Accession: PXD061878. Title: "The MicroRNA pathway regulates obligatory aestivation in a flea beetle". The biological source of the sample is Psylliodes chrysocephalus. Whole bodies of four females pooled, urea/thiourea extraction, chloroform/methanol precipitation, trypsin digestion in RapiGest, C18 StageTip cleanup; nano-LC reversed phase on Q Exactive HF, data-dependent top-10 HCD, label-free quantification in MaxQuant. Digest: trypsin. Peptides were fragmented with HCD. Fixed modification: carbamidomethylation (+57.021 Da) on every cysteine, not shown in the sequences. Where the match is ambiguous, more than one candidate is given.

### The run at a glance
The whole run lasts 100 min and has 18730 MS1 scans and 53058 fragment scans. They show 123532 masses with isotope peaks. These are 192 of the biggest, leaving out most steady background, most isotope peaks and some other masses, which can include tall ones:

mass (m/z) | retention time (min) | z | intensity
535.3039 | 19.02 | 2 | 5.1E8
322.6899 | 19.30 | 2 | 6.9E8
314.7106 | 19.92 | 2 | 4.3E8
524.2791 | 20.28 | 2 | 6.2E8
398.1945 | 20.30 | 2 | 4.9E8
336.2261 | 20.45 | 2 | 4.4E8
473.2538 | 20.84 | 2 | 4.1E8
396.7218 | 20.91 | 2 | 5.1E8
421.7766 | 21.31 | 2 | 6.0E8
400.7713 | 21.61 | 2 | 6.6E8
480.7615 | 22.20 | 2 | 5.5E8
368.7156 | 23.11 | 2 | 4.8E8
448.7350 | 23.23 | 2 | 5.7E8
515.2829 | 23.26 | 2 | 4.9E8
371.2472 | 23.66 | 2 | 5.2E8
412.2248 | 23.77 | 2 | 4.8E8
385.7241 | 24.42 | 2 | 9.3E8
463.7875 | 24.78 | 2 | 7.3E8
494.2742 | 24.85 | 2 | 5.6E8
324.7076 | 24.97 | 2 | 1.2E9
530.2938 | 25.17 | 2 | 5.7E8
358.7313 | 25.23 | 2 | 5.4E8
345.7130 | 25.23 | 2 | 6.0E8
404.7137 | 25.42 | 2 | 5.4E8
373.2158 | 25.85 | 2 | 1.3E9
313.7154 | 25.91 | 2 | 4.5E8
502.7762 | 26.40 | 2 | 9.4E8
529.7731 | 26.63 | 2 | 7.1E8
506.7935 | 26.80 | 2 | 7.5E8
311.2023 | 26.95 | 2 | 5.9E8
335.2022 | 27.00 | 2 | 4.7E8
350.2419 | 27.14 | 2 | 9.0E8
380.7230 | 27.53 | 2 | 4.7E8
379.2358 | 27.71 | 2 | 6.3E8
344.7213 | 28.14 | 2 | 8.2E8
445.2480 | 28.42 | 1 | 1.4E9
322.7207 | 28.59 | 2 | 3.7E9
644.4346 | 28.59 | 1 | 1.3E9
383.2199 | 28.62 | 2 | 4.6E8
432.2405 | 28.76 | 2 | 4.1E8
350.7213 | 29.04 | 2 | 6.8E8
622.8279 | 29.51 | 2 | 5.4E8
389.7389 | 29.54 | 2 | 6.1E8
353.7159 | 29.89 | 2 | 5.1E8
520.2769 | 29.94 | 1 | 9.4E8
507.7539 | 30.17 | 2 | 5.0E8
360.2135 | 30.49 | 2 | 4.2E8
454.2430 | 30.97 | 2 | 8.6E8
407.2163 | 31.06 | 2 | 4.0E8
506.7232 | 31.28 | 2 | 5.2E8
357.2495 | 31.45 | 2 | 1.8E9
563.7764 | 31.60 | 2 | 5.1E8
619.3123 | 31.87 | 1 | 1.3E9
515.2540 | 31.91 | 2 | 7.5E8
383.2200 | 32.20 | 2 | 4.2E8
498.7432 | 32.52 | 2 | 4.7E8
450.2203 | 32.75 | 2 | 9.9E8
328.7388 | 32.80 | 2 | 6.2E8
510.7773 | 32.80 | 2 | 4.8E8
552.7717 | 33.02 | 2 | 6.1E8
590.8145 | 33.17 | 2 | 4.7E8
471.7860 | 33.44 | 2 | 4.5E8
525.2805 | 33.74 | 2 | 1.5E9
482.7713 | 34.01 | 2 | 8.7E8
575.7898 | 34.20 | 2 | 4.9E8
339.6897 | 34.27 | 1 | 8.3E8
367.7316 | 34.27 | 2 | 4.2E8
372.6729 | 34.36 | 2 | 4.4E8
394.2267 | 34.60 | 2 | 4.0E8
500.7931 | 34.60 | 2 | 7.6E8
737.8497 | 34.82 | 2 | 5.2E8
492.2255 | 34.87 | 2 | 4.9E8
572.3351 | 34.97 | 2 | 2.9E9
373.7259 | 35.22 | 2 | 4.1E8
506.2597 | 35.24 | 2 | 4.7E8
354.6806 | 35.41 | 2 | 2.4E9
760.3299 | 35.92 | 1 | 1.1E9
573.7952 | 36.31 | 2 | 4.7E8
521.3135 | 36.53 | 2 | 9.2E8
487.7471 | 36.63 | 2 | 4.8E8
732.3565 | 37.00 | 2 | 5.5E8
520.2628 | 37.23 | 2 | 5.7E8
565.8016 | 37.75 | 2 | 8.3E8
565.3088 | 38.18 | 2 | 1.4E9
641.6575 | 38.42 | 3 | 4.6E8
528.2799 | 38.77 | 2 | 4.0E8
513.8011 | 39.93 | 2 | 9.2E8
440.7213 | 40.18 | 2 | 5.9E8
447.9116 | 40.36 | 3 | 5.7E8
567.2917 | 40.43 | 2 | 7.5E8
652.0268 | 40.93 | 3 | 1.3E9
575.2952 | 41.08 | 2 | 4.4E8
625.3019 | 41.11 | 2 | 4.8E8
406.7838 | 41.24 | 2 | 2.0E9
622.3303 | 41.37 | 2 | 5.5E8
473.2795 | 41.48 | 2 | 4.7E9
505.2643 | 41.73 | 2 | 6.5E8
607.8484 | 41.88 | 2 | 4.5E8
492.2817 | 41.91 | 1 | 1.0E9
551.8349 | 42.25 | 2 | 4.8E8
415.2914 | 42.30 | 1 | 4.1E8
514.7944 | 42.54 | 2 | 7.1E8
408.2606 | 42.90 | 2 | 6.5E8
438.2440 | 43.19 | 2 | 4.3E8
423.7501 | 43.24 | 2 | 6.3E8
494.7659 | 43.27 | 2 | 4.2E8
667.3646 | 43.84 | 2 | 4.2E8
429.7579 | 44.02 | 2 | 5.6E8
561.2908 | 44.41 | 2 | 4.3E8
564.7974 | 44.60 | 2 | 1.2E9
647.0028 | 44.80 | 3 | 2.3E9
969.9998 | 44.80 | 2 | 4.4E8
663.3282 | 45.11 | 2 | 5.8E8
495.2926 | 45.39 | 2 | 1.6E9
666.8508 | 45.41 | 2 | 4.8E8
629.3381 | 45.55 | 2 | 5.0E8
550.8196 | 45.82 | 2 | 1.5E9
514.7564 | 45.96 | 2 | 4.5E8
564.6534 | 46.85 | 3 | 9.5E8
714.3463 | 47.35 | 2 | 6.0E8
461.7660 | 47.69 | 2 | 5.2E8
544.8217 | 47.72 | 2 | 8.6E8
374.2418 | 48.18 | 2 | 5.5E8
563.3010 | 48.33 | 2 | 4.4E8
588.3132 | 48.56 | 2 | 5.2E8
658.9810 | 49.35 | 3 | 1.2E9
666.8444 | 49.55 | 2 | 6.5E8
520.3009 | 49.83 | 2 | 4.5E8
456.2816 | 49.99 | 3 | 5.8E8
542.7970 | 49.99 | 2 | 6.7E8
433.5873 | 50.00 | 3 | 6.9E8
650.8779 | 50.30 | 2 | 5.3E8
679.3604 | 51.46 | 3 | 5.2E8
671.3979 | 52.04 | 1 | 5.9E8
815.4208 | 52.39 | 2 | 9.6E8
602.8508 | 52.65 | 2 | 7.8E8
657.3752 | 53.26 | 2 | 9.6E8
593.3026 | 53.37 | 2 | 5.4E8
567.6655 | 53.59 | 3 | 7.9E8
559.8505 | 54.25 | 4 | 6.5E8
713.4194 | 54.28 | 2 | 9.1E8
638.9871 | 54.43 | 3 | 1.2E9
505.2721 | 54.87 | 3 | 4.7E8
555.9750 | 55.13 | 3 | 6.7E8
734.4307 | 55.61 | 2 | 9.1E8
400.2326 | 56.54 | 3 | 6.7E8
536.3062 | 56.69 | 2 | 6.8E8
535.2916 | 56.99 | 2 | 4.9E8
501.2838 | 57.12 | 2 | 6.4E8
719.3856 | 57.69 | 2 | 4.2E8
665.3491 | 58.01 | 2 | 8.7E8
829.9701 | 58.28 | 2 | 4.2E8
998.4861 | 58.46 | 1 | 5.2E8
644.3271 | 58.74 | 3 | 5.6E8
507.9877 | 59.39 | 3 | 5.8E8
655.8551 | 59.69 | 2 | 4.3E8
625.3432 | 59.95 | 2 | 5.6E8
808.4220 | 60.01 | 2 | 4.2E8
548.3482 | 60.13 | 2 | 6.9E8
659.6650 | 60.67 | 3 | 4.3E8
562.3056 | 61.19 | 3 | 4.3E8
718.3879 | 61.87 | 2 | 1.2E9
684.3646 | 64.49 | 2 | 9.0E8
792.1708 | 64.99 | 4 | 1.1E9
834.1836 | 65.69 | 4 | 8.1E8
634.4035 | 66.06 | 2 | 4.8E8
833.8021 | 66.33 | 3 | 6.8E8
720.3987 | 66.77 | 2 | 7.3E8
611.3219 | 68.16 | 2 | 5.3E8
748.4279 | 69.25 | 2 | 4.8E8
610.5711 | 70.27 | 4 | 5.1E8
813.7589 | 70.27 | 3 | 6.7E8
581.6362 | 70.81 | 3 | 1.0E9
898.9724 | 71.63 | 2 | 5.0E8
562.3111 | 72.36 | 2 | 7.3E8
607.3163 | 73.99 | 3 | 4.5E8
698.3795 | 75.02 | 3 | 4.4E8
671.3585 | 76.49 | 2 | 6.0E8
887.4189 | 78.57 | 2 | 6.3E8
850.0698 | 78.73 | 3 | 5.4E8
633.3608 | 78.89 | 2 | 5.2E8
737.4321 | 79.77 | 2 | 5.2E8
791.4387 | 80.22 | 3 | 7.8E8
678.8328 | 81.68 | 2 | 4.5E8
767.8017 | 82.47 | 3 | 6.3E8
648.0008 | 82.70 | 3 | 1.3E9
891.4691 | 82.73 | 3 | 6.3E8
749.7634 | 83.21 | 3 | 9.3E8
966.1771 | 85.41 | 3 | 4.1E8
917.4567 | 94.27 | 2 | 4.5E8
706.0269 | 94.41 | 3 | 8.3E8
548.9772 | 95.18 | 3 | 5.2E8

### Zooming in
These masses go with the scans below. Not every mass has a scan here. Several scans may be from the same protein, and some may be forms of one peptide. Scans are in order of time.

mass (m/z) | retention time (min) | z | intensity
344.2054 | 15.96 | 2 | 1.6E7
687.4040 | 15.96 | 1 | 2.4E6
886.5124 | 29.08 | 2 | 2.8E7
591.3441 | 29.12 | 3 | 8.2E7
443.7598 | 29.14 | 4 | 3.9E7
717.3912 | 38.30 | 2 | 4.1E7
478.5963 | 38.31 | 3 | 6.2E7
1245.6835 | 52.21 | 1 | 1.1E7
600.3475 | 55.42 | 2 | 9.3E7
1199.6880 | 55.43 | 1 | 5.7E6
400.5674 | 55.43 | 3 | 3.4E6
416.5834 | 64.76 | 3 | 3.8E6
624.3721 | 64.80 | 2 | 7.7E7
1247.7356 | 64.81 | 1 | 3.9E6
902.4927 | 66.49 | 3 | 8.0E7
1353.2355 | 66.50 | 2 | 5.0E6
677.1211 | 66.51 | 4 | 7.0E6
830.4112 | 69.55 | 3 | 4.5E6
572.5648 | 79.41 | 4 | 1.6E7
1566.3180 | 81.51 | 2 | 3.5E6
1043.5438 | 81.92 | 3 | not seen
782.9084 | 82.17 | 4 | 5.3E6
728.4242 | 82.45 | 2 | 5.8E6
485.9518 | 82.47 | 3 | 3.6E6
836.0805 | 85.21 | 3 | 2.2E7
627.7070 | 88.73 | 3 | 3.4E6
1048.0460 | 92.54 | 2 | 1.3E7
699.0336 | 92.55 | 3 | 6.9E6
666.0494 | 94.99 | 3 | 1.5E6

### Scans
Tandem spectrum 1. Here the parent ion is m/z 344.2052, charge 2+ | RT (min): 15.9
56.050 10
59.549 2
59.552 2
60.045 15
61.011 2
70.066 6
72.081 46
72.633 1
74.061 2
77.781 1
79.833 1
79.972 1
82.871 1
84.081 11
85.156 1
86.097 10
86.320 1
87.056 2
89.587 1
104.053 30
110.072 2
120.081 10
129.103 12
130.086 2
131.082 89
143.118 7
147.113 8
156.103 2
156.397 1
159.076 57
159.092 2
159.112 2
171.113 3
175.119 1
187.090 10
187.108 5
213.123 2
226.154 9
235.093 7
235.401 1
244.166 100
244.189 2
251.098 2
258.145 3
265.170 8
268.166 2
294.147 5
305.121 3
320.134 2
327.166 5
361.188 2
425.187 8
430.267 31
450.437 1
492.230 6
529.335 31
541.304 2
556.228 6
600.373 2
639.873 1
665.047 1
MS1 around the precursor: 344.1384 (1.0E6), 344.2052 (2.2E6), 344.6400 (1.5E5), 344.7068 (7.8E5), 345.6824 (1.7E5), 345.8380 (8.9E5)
Ion assignments: {"a1": 60.045, "P immonium": 70.066, "V immonium": 72.081, "K-NH3 immonium": 84.081, "y1-H2O": 129.103, "y1-NH3": 130.086, "a2": 131.082, "internal AV-CO": 143.118, "y1": 147.113, "b2": 159.076, "internal VS-CO": 159.112, "internal AV": 171.113, "internal VS": 187.108, "y2-H2O": 226.154, "y2": 244.166, "b3": 258.145, "y5 2+": 265.170, "b4-H2O": 327.166, "y4": 430.267, "y5": 529.335, "b6": 541.304, "y6": 600.373}
Best candidate: SAVSVPK
Est. probability: 0.95

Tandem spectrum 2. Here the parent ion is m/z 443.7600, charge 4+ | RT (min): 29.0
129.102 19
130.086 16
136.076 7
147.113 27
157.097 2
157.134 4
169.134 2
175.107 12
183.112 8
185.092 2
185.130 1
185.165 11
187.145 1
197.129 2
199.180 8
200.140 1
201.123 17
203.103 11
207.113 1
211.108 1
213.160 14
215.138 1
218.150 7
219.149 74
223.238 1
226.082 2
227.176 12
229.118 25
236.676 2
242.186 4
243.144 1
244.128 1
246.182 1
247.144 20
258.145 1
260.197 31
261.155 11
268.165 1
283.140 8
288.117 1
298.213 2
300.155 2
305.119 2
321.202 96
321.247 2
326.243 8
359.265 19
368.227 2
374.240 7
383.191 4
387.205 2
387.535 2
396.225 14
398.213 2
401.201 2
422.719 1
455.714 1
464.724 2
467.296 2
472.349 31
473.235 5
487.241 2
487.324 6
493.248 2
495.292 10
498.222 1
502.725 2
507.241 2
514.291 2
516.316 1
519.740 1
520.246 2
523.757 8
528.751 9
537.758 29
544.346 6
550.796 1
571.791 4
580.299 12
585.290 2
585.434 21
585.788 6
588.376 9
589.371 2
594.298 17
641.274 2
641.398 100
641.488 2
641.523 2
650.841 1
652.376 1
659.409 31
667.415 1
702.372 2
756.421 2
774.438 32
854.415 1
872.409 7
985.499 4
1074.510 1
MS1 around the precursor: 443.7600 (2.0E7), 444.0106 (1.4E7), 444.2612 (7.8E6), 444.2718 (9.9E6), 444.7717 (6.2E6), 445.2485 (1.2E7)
Ion assignments: {"y1-H2O": 129.102, "y1-NH3": 130.086, "y1": 147.113, "a2": 175.107, "b2-H2O": 185.092, "b2": 203.103, "y4 2+": 236.676, "y2-H2O": 242.186, "y2": 260.197, "internal ILV": 326.243, "y3": 359.265, "b8-NH3 2+": 464.724, "y4": 472.349, "b8 2+": 473.235, "b9-H2O 2+": 528.751, "b9 2+": 537.758, "b10-H2O 2+": 585.290, "y5": 585.434, "b10-NH3 2+": 585.788, "b10 2+": 594.298, "b11 2+": 650.841, "b6": 702.372, "b9": 1074.510}
Best candidate: TTNKKEENEIILVLK
Est. probability: 0.99

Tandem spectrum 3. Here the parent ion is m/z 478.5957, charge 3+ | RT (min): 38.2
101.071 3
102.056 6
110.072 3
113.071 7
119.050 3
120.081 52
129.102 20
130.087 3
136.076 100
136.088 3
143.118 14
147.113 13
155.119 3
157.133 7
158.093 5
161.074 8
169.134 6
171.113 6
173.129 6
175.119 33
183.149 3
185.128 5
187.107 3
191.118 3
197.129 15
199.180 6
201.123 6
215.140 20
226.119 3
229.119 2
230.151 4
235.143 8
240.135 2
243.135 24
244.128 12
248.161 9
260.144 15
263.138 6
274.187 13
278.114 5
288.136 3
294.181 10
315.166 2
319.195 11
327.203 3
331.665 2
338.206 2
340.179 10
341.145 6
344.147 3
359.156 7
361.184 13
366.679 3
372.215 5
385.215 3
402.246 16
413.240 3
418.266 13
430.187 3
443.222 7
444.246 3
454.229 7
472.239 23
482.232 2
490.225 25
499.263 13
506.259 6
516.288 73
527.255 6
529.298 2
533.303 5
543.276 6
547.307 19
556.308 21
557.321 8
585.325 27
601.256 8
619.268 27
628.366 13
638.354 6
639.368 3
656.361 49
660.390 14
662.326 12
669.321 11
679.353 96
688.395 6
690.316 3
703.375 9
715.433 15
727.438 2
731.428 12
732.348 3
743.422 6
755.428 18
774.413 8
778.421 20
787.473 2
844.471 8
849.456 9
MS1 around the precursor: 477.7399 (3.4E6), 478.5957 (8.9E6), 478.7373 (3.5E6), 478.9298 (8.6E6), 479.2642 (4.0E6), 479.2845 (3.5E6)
Ion assignments: {"Q immonium": 101.071, "Y immonium": 136.076, "internal AV-CO": 143.118, "internal LA-CO": 157.133, "y1-NH3": 158.093, "internal AV": 171.113, "y1": 175.119, "internal LA": 185.128, "internal DL-CO": 201.123, "b2-H2O": 226.119, "internal DL": 229.119, "internal VY-CO": 235.143, "b2": 244.128, "internal VY": 263.138, "y2": 274.187, "internal YN": 278.114, "y5-NH3 2+": 331.665, "y5 2+": 340.179, "b3-H2O": 341.145, "internal DDL": 344.147, "b3": 359.156, "y3": 402.246, "internal DLLA": 413.240, "a4": 444.246, "b4-H2O": 454.229, "b4": 472.239, "y4-NH3": 499.263, "y4": 516.288, "b5": 585.325, "a6": 628.366, "b6-H2O": 638.354, "b6": 656.361, "y5-NH3": 662.326, "y5": 679.353, "a7": 727.438, "b7": 755.428, "y6": 778.421, "y7": 849.456}
Best candidate: KDDLLAVYNQVR
Est. probability: 0.99
Looks chimeric with: KEQGLFALEVATK, charge 3, m/z 478.60; its peaks: y1 147.113, y2 248.161, y3 319.195, y4 418.266, b4 443.222, y5 547.307, b5 556.308, y6 660.390, b6 703.375, y7 731.428, b7 774.413

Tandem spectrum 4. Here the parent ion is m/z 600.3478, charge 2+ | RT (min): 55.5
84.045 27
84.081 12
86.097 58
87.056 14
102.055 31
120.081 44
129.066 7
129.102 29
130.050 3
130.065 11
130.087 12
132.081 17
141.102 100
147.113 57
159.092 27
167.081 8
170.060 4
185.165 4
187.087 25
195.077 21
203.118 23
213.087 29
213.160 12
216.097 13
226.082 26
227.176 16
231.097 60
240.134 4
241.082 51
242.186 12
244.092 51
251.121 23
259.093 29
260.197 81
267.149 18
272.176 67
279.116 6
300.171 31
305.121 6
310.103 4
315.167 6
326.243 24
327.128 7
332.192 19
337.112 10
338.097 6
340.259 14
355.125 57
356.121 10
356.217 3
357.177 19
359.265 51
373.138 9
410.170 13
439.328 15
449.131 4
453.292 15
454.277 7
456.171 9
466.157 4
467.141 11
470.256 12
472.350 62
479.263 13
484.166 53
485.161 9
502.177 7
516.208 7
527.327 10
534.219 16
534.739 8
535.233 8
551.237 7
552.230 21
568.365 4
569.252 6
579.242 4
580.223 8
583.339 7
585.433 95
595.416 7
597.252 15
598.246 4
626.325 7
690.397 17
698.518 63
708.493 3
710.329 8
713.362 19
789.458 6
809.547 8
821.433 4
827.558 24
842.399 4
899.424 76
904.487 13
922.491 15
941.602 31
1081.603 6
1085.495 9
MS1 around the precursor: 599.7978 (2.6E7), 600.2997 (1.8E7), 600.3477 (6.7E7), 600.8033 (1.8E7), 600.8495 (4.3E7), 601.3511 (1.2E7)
Compared with scan 2, the neutral mass is about 572.33 Da lighter. Shared peaks include that scan's y1, y2, y3, y4 and y5. Moved by the same mass: that scan's b9 to 502.177 (b4 here).
Ion assignments: {"E-H2O immonium": 84.045, "K-NH3 immonium": 84.081, "L/I immonium": 86.097, "N immonium": 87.056, "a1": 102.055, "y1-H2O": 129.102, "y1-NH3": 130.087, "y1": 147.113, "internal LV-CO": 185.165, "internal LV": 213.160, "internal EN-CO": 216.097, "internal EN-H2O": 226.082, "internal II": 227.176, "a2": 231.097, "b2-H2O": 241.082, "y2-H2O": 242.186, "internal EN": 244.092, "b2": 259.093, "y2": 260.197, "internal ILV": 326.243, "internal IIL": 340.259, "b3-H2O": 355.125, "internal EII": 356.217, "internal NEI": 357.177, "y3": 359.265, "b3": 373.138, "internal IILV": 439.328, "y4": 472.350, "b4-H2O": 484.166, "b4": 502.177, "y5": 585.433, "b5-H2O": 597.252, "y6": 698.518, "b6-H2O": 710.329, "y7-H2O": 809.547, "y7": 827.558, "b8-H2O": 922.491, "y8": 941.602}
Best candidate: EENEIILVLK
Est. probability: 0.99
Looks chimeric with: LWGESFFNAK, charge 2, m/z 599.80; its peaks: b2 300.171, y3 332.192, y4 479.263, y6 713.362, y7 842.399, y8 899.424

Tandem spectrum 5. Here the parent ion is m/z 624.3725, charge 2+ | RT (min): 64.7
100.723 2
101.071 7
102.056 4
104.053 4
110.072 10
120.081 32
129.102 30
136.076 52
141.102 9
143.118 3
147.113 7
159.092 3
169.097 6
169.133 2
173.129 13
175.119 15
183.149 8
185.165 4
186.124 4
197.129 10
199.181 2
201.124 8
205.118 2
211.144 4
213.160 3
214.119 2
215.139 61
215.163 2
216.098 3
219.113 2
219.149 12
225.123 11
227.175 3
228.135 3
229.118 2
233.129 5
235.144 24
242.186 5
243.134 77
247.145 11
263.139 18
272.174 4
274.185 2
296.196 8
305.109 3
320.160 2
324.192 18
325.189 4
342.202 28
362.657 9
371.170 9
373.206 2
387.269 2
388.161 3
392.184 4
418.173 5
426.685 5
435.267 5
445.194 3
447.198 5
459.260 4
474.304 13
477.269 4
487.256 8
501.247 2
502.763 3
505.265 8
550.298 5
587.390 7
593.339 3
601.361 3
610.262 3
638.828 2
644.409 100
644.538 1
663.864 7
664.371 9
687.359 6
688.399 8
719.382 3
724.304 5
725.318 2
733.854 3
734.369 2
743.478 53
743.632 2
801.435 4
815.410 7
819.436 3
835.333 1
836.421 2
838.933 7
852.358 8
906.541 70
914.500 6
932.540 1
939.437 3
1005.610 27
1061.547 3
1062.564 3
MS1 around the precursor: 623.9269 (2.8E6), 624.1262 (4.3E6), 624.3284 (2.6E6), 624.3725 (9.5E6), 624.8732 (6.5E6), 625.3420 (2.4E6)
Ion assignments: {"a1": 102.056, "Y immonium": 136.076, "internal LS-CO": 173.129, "y1": 175.119, "internal LV-CO": 185.165, "internal LS": 201.124, "internal LV": 213.160, "a2": 215.139, "b2-H2O": 225.123, "internal VY-CO": 235.144, "b2": 243.134, "internal VY": 263.139, "y2": 274.185, "internal YVG": 320.160, "b3-H2O": 324.192, "b3": 342.202, "y3": 387.269, "y4": 474.304, "a4": 477.269, "b4-H2O": 487.256, "b4": 505.265, "y5": 587.390, "y6": 644.409, "y7": 743.478, "y8": 906.541, "y9": 1005.610}
Best candidate: ELVYVGLSLVR
Est. probability: 0.99

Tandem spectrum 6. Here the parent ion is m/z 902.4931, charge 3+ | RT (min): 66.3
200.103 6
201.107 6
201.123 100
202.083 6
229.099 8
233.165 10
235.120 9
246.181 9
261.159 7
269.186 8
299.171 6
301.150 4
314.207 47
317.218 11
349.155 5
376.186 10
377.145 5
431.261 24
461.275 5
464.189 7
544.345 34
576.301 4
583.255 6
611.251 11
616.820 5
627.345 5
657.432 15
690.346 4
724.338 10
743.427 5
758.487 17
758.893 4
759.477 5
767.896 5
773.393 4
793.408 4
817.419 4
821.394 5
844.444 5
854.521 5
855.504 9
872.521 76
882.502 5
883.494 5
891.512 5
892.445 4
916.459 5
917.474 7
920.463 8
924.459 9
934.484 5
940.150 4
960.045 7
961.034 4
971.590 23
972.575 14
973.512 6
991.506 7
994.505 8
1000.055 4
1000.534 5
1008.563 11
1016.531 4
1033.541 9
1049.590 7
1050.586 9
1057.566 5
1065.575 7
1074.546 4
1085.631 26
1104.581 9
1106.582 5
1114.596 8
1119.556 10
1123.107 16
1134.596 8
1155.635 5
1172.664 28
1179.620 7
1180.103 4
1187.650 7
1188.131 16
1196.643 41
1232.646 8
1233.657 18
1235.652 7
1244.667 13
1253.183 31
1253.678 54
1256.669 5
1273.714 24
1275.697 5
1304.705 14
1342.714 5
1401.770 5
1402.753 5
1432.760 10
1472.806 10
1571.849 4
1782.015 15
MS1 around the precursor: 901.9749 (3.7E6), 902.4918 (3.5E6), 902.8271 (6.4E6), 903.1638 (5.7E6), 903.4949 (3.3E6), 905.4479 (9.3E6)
Ion assignments: {"internal AQ": 200.103, "b2": 201.123, "internal SN": 202.083, "internal IF-CO": 233.165, "internal PH": 235.120, "y2": 246.181, "internal IF": 261.159, "internal VAQ": 299.171, "internal AQT": 301.150, "b3": 314.207, "y3": 317.218, "internal IFD": 376.186, "internal FDN": 377.145, "y4": 431.261, "b4": 461.275, "internal DNPH": 464.189, "y5": 544.345, "b5": 576.301, "y6": 657.432, "b6": 690.346, "y7": 758.487, "b14-NH3 2+": 758.893, "y8-NH3": 855.504, "y8": 872.521, "y17-H2O 2+": 882.502, "y17 2+": 891.512, "b17 2+": 917.474, "b8": 924.459, "y18 2+": 960.045, "y9": 971.590, "y19-NH3 2+": 1000.055, "y19 2+": 1008.563, "y20 2+": 1065.575, "y10": 1085.631, "y21-NH3 2+": 1114.596, "y21 2+": 1123.107, "b10": 1134.596, "y11-NH3": 1155.635, "y11": 1172.664, "y22-NH3 2+": 1188.131, "y22 2+": 1196.643, "b11": 1233.657, "y23-NH3 2+": 1244.667, "y23 2+": 1253.183, "y23 2+ isotope": 1253.678, "y12": 1273.714, "b12": 1304.705, "y13": 1401.770, "b13": 1432.760, "y14": 1472.806, "y17": 1782.015}
Best candidate: SIIFDNPHPIVAQTSNVNTILNAVK
Est. probability: 0.99

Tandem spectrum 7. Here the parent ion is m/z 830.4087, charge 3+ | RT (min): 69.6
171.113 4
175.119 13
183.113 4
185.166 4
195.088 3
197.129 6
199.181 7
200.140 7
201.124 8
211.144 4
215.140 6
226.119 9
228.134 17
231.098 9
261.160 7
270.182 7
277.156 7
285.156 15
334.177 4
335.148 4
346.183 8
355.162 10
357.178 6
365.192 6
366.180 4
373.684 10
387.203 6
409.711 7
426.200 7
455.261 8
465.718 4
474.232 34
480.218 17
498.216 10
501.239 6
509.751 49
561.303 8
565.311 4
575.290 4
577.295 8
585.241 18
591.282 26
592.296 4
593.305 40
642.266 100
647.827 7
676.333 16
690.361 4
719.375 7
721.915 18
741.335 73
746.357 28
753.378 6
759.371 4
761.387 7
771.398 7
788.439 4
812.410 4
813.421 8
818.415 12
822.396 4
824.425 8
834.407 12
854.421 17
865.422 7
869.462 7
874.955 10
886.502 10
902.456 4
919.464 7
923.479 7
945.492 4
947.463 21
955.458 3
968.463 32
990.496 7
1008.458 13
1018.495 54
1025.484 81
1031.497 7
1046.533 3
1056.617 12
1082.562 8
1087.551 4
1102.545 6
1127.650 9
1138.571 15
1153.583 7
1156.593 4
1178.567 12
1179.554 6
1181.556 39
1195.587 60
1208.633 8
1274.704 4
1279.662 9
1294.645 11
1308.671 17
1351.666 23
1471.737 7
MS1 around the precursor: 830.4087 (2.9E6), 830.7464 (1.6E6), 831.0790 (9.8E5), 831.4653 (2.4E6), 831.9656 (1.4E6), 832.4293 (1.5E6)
Ion assignments: {"internal LG": 171.113, "y1": 175.119, "a2": 200.140, "internal LP": 211.144, "internal PQ": 226.119, "b2": 228.134, "internal LVG": 270.182, "internal YL": 277.156, "internal IGN": 285.156, "internal YLG": 334.177, "y2": 335.148, "internal PQE": 355.162, "b3": 365.192, "b7 2+": 409.711, "internal PQEA": 426.200, "b8-NH3 2+": 465.718, "b8 2+": 474.232, "b4": 480.218, "y3": 498.216, "b9-NH3 2+": 501.239, "b9 2+": 509.751, "a5": 565.311, "b5-H2O": 575.290, "y4": 585.241, "b10 2+": 591.282, "b5": 593.305, "y5": 642.266, "b11 2+": 647.827, "b12 2+": 676.333, "b6": 690.361, "y6": 741.335, "b14 2+": 761.387, "b7": 818.415, "y7": 854.421, "b16 2+": 874.955, "a8": 919.464, "b8": 947.463, "y8": 968.463, "a9": 990.496, "y9-NH3": 1008.458, "b9": 1018.495, "y9": 1025.484, "y10": 1138.571, "y11-NH3": 1178.567, "b10": 1181.556, "y11": 1195.587, "b11": 1294.645, "y12": 1308.671, "b12": 1351.666, "y13": 1471.737}
Best candidate: NLHDLPQEAYLGIGNLVGSYCR
Est. probability: 0.99

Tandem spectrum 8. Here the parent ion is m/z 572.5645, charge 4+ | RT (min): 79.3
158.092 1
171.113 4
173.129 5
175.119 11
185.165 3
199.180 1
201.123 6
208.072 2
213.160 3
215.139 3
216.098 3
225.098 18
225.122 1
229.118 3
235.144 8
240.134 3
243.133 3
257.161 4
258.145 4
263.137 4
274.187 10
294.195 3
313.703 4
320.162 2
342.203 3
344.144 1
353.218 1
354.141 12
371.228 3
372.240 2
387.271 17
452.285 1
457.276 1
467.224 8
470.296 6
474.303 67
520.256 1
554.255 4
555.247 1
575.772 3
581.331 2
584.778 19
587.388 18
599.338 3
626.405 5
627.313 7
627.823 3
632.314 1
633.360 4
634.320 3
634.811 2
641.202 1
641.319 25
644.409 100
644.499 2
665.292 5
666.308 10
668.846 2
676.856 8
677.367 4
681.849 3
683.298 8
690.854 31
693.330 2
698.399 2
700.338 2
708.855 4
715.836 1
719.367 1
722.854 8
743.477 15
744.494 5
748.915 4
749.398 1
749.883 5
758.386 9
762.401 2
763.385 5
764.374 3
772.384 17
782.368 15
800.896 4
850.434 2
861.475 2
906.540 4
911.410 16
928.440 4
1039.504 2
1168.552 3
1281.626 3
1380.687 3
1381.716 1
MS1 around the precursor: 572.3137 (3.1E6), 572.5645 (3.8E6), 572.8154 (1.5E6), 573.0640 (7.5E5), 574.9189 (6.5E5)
Ion assignments: {"y1-NH3": 158.092, "internal GL": 171.113, "internal LS-CO": 173.129, "y1": 175.119, "internal LV-CO": 185.165, "internal LS": 201.123, "internal LV": 213.160, "internal EL-CO": 215.139, "b2": 225.098, "internal EL-H2O": 225.122, "internal EV": 229.118, "internal VY-CO": 235.144, "internal EK-H2O": 240.134, "internal EL": 243.133, "y2-NH3": 257.161, "internal EK": 258.145, "internal VY": 263.137, "y2": 274.187, "y5 2+": 294.195, "y6-H2O 2+": 313.703, "internal YVG": 320.162, "internal ELV": 342.203, "internal KEL-H2O": 353.218, "b3": 354.141, "internal KEL": 371.228, "y7 2+": 372.240, "y3": 387.271, "y4-NH3": 457.276, "b4": 467.224, "internal KELV": 470.296, "y4": 474.303, "b9 2+": 520.256, "b5": 554.255, "b10-H2O 2+": 575.772, "b10 2+": 584.778, "y5": 587.388, "b11-H2O 2+": 632.314, "b11 2+": 641.319, "y6": 644.409, "b6-H2O": 665.292, "b12-H2O 2+": 681.849, "b6": 683.298, "b12 2+": 690.854, "y7": 743.477, "b13-H2O 2+": 763.385, "b13 2+": 772.384, "b7": 782.368, "b15 2+": 850.434, "y8": 906.540, "b8": 911.410, "b9": 1039.504, "b10": 1168.552, "b11": 1281.626}
Best candidate: SHELSEVEKELVYVGLSLVR selected as M+1
Est. probability: 0.99

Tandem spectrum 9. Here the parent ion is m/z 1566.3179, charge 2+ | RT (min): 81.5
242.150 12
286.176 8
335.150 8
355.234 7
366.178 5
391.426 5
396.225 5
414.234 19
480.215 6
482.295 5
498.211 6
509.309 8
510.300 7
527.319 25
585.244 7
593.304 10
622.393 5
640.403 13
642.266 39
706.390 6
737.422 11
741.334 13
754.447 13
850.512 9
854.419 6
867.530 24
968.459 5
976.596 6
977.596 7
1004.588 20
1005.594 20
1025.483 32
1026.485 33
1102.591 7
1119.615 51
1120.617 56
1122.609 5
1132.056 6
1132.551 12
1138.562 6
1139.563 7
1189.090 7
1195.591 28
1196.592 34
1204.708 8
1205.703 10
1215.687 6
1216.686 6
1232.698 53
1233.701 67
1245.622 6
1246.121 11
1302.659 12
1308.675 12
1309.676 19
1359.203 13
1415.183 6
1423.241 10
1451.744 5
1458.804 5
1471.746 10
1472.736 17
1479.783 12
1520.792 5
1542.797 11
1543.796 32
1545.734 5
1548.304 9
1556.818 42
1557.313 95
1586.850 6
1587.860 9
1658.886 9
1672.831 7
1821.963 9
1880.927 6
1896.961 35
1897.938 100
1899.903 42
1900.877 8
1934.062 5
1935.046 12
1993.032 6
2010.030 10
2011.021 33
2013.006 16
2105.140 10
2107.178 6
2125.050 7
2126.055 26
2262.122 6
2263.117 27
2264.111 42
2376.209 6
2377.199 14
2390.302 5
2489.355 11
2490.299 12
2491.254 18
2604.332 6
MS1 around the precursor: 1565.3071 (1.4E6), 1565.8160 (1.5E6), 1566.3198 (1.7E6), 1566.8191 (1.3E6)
Ion assignments: {"internal IQ": 242.150, "b3": 286.176, "y2": 335.150, "internal IQL": 355.234, "internal LHD": 366.178, "b4-H2O": 396.225, "b4": 414.234, "y3": 498.211, "b5-H2O": 509.309, "b5-NH3": 510.300, "b5": 527.319, "y4": 585.244, "b6-H2O": 622.393, "b6": 640.403, "y5": 642.266, "b7-NH3": 737.422, "y6": 741.334, "b7": 754.447, "b8-NH3": 850.512, "y7": 854.419, "b8": 867.530, "y8": 968.459, "a9": 976.596, "a9 isotope": 977.596, "b9": 1004.588, "b9 isotope": 1005.594, "y9": 1025.483, "y9 isotope": 1026.485, "b10-NH3": 1102.591, "b10": 1119.615, "b10 isotope": 1120.617, "y20 2+": 1132.056, "y20 2+ isotope": 1132.551, "y10": 1138.562, "y10 isotope": 1139.563, "y11": 1195.591, "y11 isotope": 1196.592, "a11": 1204.708, "a11 isotope": 1205.703, "b11-NH3": 1215.687, "b11-NH3 isotope": 1216.686, "b11": 1232.698, "b11 isotope": 1233.701, "y22 2+": 1245.622, "y22 2+ isotope": 1246.121, "y12": 1308.675, "y12 isotope": 1309.676, "b13": 1458.804, "y13": 1471.746, "y14": 1542.797, "y14 isotope": 1543.796, "parent-NH3 2+": 1556.818, "parent-NH3 2+ isotope": 1557.313, "b14": 1587.860, "b15": 1658.886, "b16": 1821.963, "y17": 1897.938, "b17": 1935.046, "y18": 2011.021, "b19": 2105.140, "y19": 2126.055, "y20": 2263.117, "y20 isotope": 2264.111, "y21": 2376.209, "y21 isotope": 2377.199}
Best candidate: TAIQLLNLHDLPQ(deam)EAYLGIGNLVGSYCR selected as M+2
Est. probability: 0.90

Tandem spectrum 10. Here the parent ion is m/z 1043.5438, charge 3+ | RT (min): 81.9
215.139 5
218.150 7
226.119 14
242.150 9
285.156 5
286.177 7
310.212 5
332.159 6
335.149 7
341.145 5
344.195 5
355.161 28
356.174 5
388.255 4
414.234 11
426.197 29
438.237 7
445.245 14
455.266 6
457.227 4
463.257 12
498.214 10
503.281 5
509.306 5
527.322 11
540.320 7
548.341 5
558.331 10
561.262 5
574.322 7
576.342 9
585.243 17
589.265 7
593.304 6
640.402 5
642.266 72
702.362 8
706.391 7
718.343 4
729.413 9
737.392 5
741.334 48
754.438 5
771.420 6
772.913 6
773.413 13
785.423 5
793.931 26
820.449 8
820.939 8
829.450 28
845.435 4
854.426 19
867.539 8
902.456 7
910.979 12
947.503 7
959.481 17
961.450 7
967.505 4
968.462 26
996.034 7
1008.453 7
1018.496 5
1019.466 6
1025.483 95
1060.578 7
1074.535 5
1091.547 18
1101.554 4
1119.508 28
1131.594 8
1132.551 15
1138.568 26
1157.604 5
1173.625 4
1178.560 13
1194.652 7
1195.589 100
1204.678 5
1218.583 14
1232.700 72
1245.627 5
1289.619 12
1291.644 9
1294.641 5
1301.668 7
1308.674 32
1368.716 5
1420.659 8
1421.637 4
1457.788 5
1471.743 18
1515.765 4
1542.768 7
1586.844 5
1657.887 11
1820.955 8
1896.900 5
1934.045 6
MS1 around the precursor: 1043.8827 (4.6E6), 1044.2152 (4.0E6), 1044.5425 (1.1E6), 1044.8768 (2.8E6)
Relative to scan 7, the neutral mass is about 639.41 Da heavier. Shared peaks include that scan's y6, y7, y8, y9, y10, y11, y12 and y13. Shifted by that mass, divided by the ion's charge: that scan's b2 to 867.539 (b8 here), b5 to 1232.700 (b11 here), b7 2+ to 729.413 (b13 2+ here), b8 to 1586.844 (b14 here), b8 2+ to 793.931 (b14 2+ here).
Ion assignments: {"internal PQ": 226.119, "internal IQ": 242.150, "internal IGN": 285.156, "b3": 286.177, "y2": 335.149, "internal PQE": 355.161, "b4": 414.234, "internal PQEA": 426.197, "y3": 498.214, "b5-H2O": 509.306, "b5": 527.322, "y4": 585.243, "internal PQEAY": 589.265, "b6": 640.402, "y5": 642.266, "b13 2+": 729.413, "y6": 741.334, "b7": 754.438, "b14-NH3 2+": 785.423, "b14 2+": 793.931, "b15-H2O 2+": 820.449, "b15-NH3 2+": 820.939, "b15 2+": 829.450, "y7": 854.426, "b8": 867.539, "b16-NH3 2+": 902.456, "b16 2+": 910.979, "y8": 968.462, "b18 2+": 996.034, "y9-NH3": 1008.453, "y9": 1025.483, "y10": 1138.568, "y11-NH3": 1178.560, "b22 2+": 1194.652, "y11": 1195.589, "b11": 1232.700, "y12-NH3": 1291.644, "y23 2+": 1301.668, "y12": 1308.674, "b13": 1457.788, "y13": 1471.743, "y14": 1542.768, "b14": 1586.844, "b15": 1657.887, "b16": 1820.955, "y17": 1896.900, "b17": 1934.045}
Best candidate: TAIQLLNLHDLPQEAYLGIGNLVGSYCR
Est. probability: 0.99

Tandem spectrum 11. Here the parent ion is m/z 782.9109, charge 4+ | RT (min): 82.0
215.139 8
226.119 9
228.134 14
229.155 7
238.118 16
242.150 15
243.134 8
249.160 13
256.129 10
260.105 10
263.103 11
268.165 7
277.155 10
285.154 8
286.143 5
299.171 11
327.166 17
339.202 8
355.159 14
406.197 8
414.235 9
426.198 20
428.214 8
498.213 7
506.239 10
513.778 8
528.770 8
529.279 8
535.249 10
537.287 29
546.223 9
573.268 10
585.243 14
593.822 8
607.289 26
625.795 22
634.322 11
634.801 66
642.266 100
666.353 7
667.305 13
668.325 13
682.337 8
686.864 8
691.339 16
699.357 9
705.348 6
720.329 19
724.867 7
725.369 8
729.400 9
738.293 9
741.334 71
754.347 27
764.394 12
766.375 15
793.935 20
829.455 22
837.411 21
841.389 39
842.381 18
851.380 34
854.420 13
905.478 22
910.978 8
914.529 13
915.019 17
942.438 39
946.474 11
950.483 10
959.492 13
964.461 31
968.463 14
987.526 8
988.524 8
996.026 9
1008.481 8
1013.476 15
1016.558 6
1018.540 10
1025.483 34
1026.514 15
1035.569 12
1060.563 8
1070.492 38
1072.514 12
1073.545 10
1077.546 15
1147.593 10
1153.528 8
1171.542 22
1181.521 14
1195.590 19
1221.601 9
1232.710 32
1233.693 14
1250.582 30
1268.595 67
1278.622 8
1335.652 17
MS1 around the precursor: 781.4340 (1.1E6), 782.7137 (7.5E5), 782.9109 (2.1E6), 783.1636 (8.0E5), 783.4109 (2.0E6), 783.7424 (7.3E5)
The same neutral mass as scan 10, in a different charge state and at about the same time. Recurring here: that scan's y3, y4, y5, y6, y7, y8, y9 and y11.
Ion assignments: {"internal GIG": 228.134, "b3-H2O": 268.165, "internal IGN": 285.154, "internal LPQ": 339.202, "internal PQE": 355.159, "b4": 414.235, "internal PQEA": 426.198, "y3": 498.213, "y4": 585.243, "y5": 642.266, "b13 2+": 729.400, "y6": 741.334, "b14 2+": 793.935, "b15 2+": 829.455, "y7": 854.420, "b16 2+": 910.978, "y8": 968.463, "b18-NH3 2+": 987.526, "b18 2+": 996.026, "y9": 1025.483, "y11": 1195.590, "b11": 1232.710}
Best candidate: TAIQLLNLHDLPQEAYLGIGNLVGSYCR
Est. probability: 0.99

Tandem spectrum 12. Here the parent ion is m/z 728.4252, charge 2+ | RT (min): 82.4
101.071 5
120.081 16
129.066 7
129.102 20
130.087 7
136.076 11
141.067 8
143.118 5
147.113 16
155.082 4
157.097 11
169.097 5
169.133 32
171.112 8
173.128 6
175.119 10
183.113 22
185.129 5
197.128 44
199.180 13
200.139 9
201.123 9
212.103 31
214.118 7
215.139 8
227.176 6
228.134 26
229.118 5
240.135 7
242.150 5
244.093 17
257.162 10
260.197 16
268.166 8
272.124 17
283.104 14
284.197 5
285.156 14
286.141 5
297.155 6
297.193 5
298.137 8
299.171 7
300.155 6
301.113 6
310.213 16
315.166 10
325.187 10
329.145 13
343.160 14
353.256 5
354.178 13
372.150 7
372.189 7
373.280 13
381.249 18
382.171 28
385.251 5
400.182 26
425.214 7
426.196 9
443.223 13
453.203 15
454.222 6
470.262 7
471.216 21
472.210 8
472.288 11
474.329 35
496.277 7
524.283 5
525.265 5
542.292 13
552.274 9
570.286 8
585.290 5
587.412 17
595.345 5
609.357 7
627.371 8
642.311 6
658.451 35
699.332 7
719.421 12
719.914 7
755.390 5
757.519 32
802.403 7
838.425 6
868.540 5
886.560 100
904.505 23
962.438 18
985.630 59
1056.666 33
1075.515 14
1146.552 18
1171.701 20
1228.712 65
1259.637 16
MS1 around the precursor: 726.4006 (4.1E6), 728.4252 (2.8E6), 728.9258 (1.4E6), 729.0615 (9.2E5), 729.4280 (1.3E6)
Ion assignments: {"a2": 101.071, "b2": 129.066, "y1-H2O": 129.102, "y1-NH3": 130.087, "internal AV-CO": 143.118, "y1": 147.113, "internal GV": 157.097, "internal AV": 171.112, "internal AI": 185.129, "internal IT-H2O": 197.128, "internal LL-CO": 199.180, "a3": 200.139, "internal VE-CO": 201.123, "internal GVG": 214.118, "internal IT": 215.139, "internal LL": 227.176, "b3": 228.134, "internal VE": 229.118, "internal GDA": 244.093, "a4": 257.162, "y2": 260.197, "internal VGD": 272.124, "internal VAI": 284.197, "b4": 285.156, "internal DAV": 286.141, "internal AVE": 300.155, "internal GVGD": 329.145, "internal VGDA": 343.160, "a5": 372.189, "y3": 373.280, "b5-H2O": 382.171, "b5": 400.182, "a6": 443.223, "b6": 471.216, "y4": 474.329, "a7": 542.292, "b7-H2O": 552.274, "b7": 570.286, "y5": 587.412, "y6": 658.451, "b8": 699.332, "parent-H2O 2+": 719.421, "parent-NH3 2+": 719.914, "y7": 757.519, "y8": 886.560, "y9": 985.630, "y10": 1056.666, "y11": 1171.701, "y12": 1228.712}
Best candidate: AGVGDAVEVAITLLK
Est. probability: 0.99

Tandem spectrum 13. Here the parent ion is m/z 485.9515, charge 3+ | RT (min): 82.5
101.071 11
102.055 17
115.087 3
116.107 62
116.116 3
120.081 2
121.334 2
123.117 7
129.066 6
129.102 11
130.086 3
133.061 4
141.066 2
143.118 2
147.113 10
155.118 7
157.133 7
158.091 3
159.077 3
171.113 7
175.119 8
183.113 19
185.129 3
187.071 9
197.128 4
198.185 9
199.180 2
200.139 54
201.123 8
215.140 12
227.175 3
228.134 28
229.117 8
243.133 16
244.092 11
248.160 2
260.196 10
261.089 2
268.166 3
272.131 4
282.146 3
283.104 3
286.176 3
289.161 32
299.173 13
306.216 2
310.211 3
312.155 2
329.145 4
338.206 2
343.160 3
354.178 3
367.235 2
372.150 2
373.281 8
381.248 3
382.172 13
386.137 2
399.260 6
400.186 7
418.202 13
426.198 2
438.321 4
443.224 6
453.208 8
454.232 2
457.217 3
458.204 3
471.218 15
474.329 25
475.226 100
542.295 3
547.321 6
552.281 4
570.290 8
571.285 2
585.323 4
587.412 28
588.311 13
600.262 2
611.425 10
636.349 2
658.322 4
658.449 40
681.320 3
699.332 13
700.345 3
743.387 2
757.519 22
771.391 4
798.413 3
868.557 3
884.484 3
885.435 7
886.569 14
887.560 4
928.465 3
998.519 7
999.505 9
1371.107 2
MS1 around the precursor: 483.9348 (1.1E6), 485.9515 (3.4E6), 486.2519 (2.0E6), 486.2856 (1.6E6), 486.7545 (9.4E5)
The same neutral mass as scan 12, at another charge and at about the same time. The peaks in common include that scan's y1, y2, y3, y4, y5, y6, y7 and y8.
Ion assignments: {"a2": 101.071, "E immonium": 102.055, "b2": 129.066, "y1-H2O": 129.102, "y1-NH3": 130.086, "y1": 147.113, "a3": 200.139, "b3": 228.134, "internal GDA": 244.092, "y2": 260.196, "internal AIT-H2O": 268.166, "internal AIT": 286.176, "internal GVGD": 329.145, "internal VGDA": 343.160, "y3": 373.281, "b5-H2O": 382.172, "internal AITL": 399.260, "b5": 400.186, "a6": 443.224, "b6-H2O": 453.208, "b6": 471.218, "y4": 474.329, "a7": 542.295, "b7-H2O": 552.281, "b7": 570.290, "y5": 587.412, "y6": 658.449, "b8-H2O": 681.320, "b8": 699.332, "y7": 757.519, "y8-H2O": 868.557, "y8": 886.569}
Best candidate: AGVGDAVEVAITLLK
Est. probability: 0.99

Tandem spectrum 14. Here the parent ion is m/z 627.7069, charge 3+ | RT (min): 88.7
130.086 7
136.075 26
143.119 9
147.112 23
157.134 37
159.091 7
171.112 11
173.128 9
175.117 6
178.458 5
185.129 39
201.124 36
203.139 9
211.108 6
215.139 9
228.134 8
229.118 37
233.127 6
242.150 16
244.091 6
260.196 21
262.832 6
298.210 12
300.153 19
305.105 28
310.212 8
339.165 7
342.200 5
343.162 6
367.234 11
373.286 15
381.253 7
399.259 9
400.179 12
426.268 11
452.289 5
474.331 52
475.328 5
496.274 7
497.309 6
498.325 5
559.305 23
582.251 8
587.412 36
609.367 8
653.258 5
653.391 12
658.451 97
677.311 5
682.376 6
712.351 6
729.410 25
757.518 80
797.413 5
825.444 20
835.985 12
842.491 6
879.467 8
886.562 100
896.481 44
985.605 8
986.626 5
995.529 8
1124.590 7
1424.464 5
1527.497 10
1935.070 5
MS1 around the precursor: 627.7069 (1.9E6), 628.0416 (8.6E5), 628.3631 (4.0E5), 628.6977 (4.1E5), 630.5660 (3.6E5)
Against scan 12, this peptide measures about 425.26 Da heavier. Shared peaks include that scan's y1, y2, y3, y4, y5, y6, y7 and y8. Moved by the same mass: that scan's b3 to 653.391 (b7 here), b5 to 825.444 (b9 here), b6 to 896.481 (b10 here), b8 to 1124.590 (b12 here).
Ion assignments: {"y1-NH3": 130.086, "internal AV-CO": 143.119, "y1": 147.112, "a2": 157.134, "internal AV": 171.112, "b2": 185.129, "internal VE-CO": 201.124, "internal VE-H2O": 211.108, "internal IT": 215.139, "internal AGV": 228.134, "internal VE": 229.118, "internal LQ": 242.150, "internal GDA": 244.091, "y2": 260.196, "b3": 298.210, "internal AVE": 300.153, "internal VGDA": 343.162, "y3": 373.286, "internal AITL": 399.259, "b4": 426.268, "y4": 474.331, "b5": 497.309, "y5": 587.412, "b7": 653.391, "y6": 658.451, "y7": 757.518, "b9": 825.444, "b10-NH3": 879.467, "y8": 886.562, "b10": 896.481, "b12": 1124.590}
Best candidate: ALLQAGVGDAVEVAITLLK
Est. probability: 0.99

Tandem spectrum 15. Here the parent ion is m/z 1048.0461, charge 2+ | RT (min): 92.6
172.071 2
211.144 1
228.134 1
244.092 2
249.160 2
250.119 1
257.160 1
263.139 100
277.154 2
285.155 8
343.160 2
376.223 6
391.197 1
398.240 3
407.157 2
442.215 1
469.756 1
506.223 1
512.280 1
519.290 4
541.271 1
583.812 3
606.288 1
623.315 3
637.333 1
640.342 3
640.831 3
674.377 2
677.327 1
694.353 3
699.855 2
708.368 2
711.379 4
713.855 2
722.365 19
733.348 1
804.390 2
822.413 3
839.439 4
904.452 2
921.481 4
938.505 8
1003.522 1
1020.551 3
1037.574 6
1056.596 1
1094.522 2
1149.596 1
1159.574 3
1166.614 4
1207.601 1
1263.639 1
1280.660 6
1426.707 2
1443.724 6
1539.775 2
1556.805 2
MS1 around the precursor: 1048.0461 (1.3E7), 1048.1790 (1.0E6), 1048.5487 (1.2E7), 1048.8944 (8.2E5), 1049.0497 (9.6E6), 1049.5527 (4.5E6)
Ion assignments: {"b2": 172.071, "internal IP": 211.144, "internal LN": 228.134, "internal EN": 244.092, "internal YL-CO": 249.160, "a3": 257.160, "y2": 263.139, "internal YL": 277.154, "b3": 285.155, "internal VEN": 343.160, "y3": 376.223, "internal NYL": 391.197, "b4": 398.240, "internal ENY": 407.157, "internal VENY": 506.223, "b5": 512.280, "b6-NH3": 623.315, "b6": 640.342, "b7-NH3": 694.353, "b7": 711.379, "b8-NH3": 822.413, "b8": 839.439, "b9-NH3": 921.481, "b9": 938.505, "b10-NH3": 1020.551, "b10": 1037.574, "b11-NH3": 1149.596, "b11": 1166.614, "b12-NH3": 1263.639, "b12": 1280.660, "b13-NH3": 1426.707, "b13": 1443.724, "b14-NH3": 1539.775, "b14": 1556.805}
Best candidate: NGILNQAQVVENYLYIPF
Est. probability: 0.99

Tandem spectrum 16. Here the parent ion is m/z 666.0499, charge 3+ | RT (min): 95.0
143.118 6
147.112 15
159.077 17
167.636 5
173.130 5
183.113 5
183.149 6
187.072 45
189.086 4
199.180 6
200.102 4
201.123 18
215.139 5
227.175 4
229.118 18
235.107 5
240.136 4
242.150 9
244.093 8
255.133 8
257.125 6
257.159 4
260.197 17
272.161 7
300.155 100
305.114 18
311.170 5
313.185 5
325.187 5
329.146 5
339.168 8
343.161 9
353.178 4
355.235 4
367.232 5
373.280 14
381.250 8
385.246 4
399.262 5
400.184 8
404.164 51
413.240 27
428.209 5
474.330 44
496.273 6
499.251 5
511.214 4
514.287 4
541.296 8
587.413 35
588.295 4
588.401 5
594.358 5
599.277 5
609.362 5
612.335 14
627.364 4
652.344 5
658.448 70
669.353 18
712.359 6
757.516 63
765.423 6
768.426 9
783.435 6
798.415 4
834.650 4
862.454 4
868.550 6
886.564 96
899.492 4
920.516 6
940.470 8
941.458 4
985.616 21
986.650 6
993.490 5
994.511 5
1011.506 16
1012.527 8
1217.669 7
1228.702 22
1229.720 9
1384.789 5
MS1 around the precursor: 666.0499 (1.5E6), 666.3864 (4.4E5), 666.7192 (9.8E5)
Relative to scan 14, this peptide measures about 115.03 Da heavier. The peaks in common include that scan's y1, y2, y3, y4, y5, y6, y7 and y8. Shifted by that mass: that scan's b2 to 300.155 (b3 here), b3 to 413.240 (b4 here), b4 to 541.296 (b5 here), b5 to 612.335 (b6 here), b7 to 768.426 (b8 here).
Ion assignments: {"y1": 147.112, "a2": 159.077, "b2": 187.072, "internal LL-CO": 199.180, "internal QA": 200.102, "internal VE-CO": 201.123, "internal IT": 215.139, "internal LL": 227.175, "internal VE": 229.118, "internal LQ": 242.150, "internal GDA": 244.093, "internal QAG": 257.125, "y2": 260.197, "a3": 272.161, "b3": 300.155, "internal LQA": 313.185, "internal GVGD": 329.146, "internal VGDA": 343.161, "internal LLQ": 355.235, "y3": 373.280, "a4": 385.246, "internal AITL": 399.262, "b4": 413.240, "y4": 474.330, "b5": 541.296, "y5": 587.413, "b6": 612.335, "y6": 658.448, "b7": 669.353, "y7": 757.516, "b8": 768.426, "y16-H2O 2+": 783.435, "y8-H2O": 868.550, "y8": 886.564, "b10": 940.470, "y9": 985.616, "b11-H2O": 993.490, "b11": 1011.506, "y12": 1228.702, "y14": 1384.789}
Best candidate: DALLQAGVGDAVEVAITLLK
Est. probability: 0.99

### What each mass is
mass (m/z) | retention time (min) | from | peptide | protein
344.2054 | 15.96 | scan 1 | SAVSVPK | Apolipophorin (A0A9P0CET2)
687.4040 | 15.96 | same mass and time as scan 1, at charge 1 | SAVSVPK | Apolipophorin (A0A9P0CET2)
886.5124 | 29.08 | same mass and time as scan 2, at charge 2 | TTNKKEENEIILVLK | Apolipophorin (A0A9P0CET2)
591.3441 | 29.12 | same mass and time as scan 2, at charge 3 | TTNKKEENEIILVLK | Apolipophorin (A0A9P0CET2)
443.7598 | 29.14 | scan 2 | TTNKKEENEIILVLK | Apolipophorin (A0A9P0CET2)
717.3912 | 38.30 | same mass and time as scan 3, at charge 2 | KDDLLAVYNQVR | Apolipophorin (A0A9P0CET2)
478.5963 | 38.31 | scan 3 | KDDLLAVYNQVR | Apolipophorin (A0A9P0CET2)
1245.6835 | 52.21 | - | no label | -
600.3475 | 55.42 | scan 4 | EENEIILVLK | Apolipophorin (A0A9P0CET2)
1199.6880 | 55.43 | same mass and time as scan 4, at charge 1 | EENEIILVLK | Apolipophorin (A0A9P0CET2)
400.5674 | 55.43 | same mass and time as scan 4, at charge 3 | EENEIILVLK | Apolipophorin (A0A9P0CET2)
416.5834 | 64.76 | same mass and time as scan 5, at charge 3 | ELVYVGLSLVR | Apolipophorin (A0A9P0CET2)
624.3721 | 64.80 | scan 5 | ELVYVGLSLVR | Apolipophorin (A0A9P0CET2)
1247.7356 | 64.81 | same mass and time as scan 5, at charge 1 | ELVYVGLSLVR | Apolipophorin (A0A9P0CET2)
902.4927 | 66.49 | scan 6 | SIIFDNPHPIVAQTSNVNTILNAVK | Apolipophorin (A0A9P0CET2)
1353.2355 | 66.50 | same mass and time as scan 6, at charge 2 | SIIFDNPHPIVAQTSNVNTILNAVK | Apolipophorin (A0A9P0CET2)
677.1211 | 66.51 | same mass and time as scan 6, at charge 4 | SIIFDNPHPIVAQTSNVNTILNAVK | Apolipophorin (A0A9P0CET2)
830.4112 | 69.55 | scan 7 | NLHDLPQEAYLGIGNLVGSYCR | Apolipophorin (A0A9P0CET2)
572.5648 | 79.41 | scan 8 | SHELSEVEKELVYVGLSLVR selected as M+1 | Apolipophorin (A0A9P0CET2)
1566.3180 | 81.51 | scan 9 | TAIQLLNLHDLPQ(deam)EAYLGIGNLVGSYCR selected as M+2 | Apolipophorin (A0A9P0CET2)
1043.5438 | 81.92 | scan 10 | TAIQLLNLHDLPQEAYLGIGNLVGSYCR | Apolipophorin (A0A9P0CET2)
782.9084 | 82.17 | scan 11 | TAIQLLNLHDLPQEAYLGIGNLVGSYCR | Apolipophorin (A0A9P0CET2)
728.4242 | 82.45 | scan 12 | AGVGDAVEVAITLLK | Apolipophorin (A0A9P0CET2)
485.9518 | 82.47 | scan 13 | AGVGDAVEVAITLLK | Apolipophorin (A0A9P0CET2)
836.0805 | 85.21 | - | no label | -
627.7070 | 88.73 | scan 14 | ALLQAGVGDAVEVAITLLK | Apolipophorin (A0A9P0CET2)
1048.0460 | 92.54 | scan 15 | NGILNQAQVVENYLYIPF | Apolipophorin (A0A9P0CET2)
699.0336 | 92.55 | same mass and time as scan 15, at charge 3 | NGILNQAQVVENYLYIPF | Apolipophorin (A0A9P0CET2)
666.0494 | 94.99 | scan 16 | DALLQAGVGDAVEVAITLLK | Apolipophorin (A0A9P0CET2)

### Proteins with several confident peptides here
- Scans 1, 2, 3, 4, 5, 6, 7, 8, 9, 10, 11, 12, 13, 14, 15 and 16: 13 peptides of Apolipophorin (PSYICH_LOCUS3168, A0A9P0CET2). These scans cover residues 225-242, 269-300, 330-341, 358-397, 406-433 and 459-473 of its 3356 residues.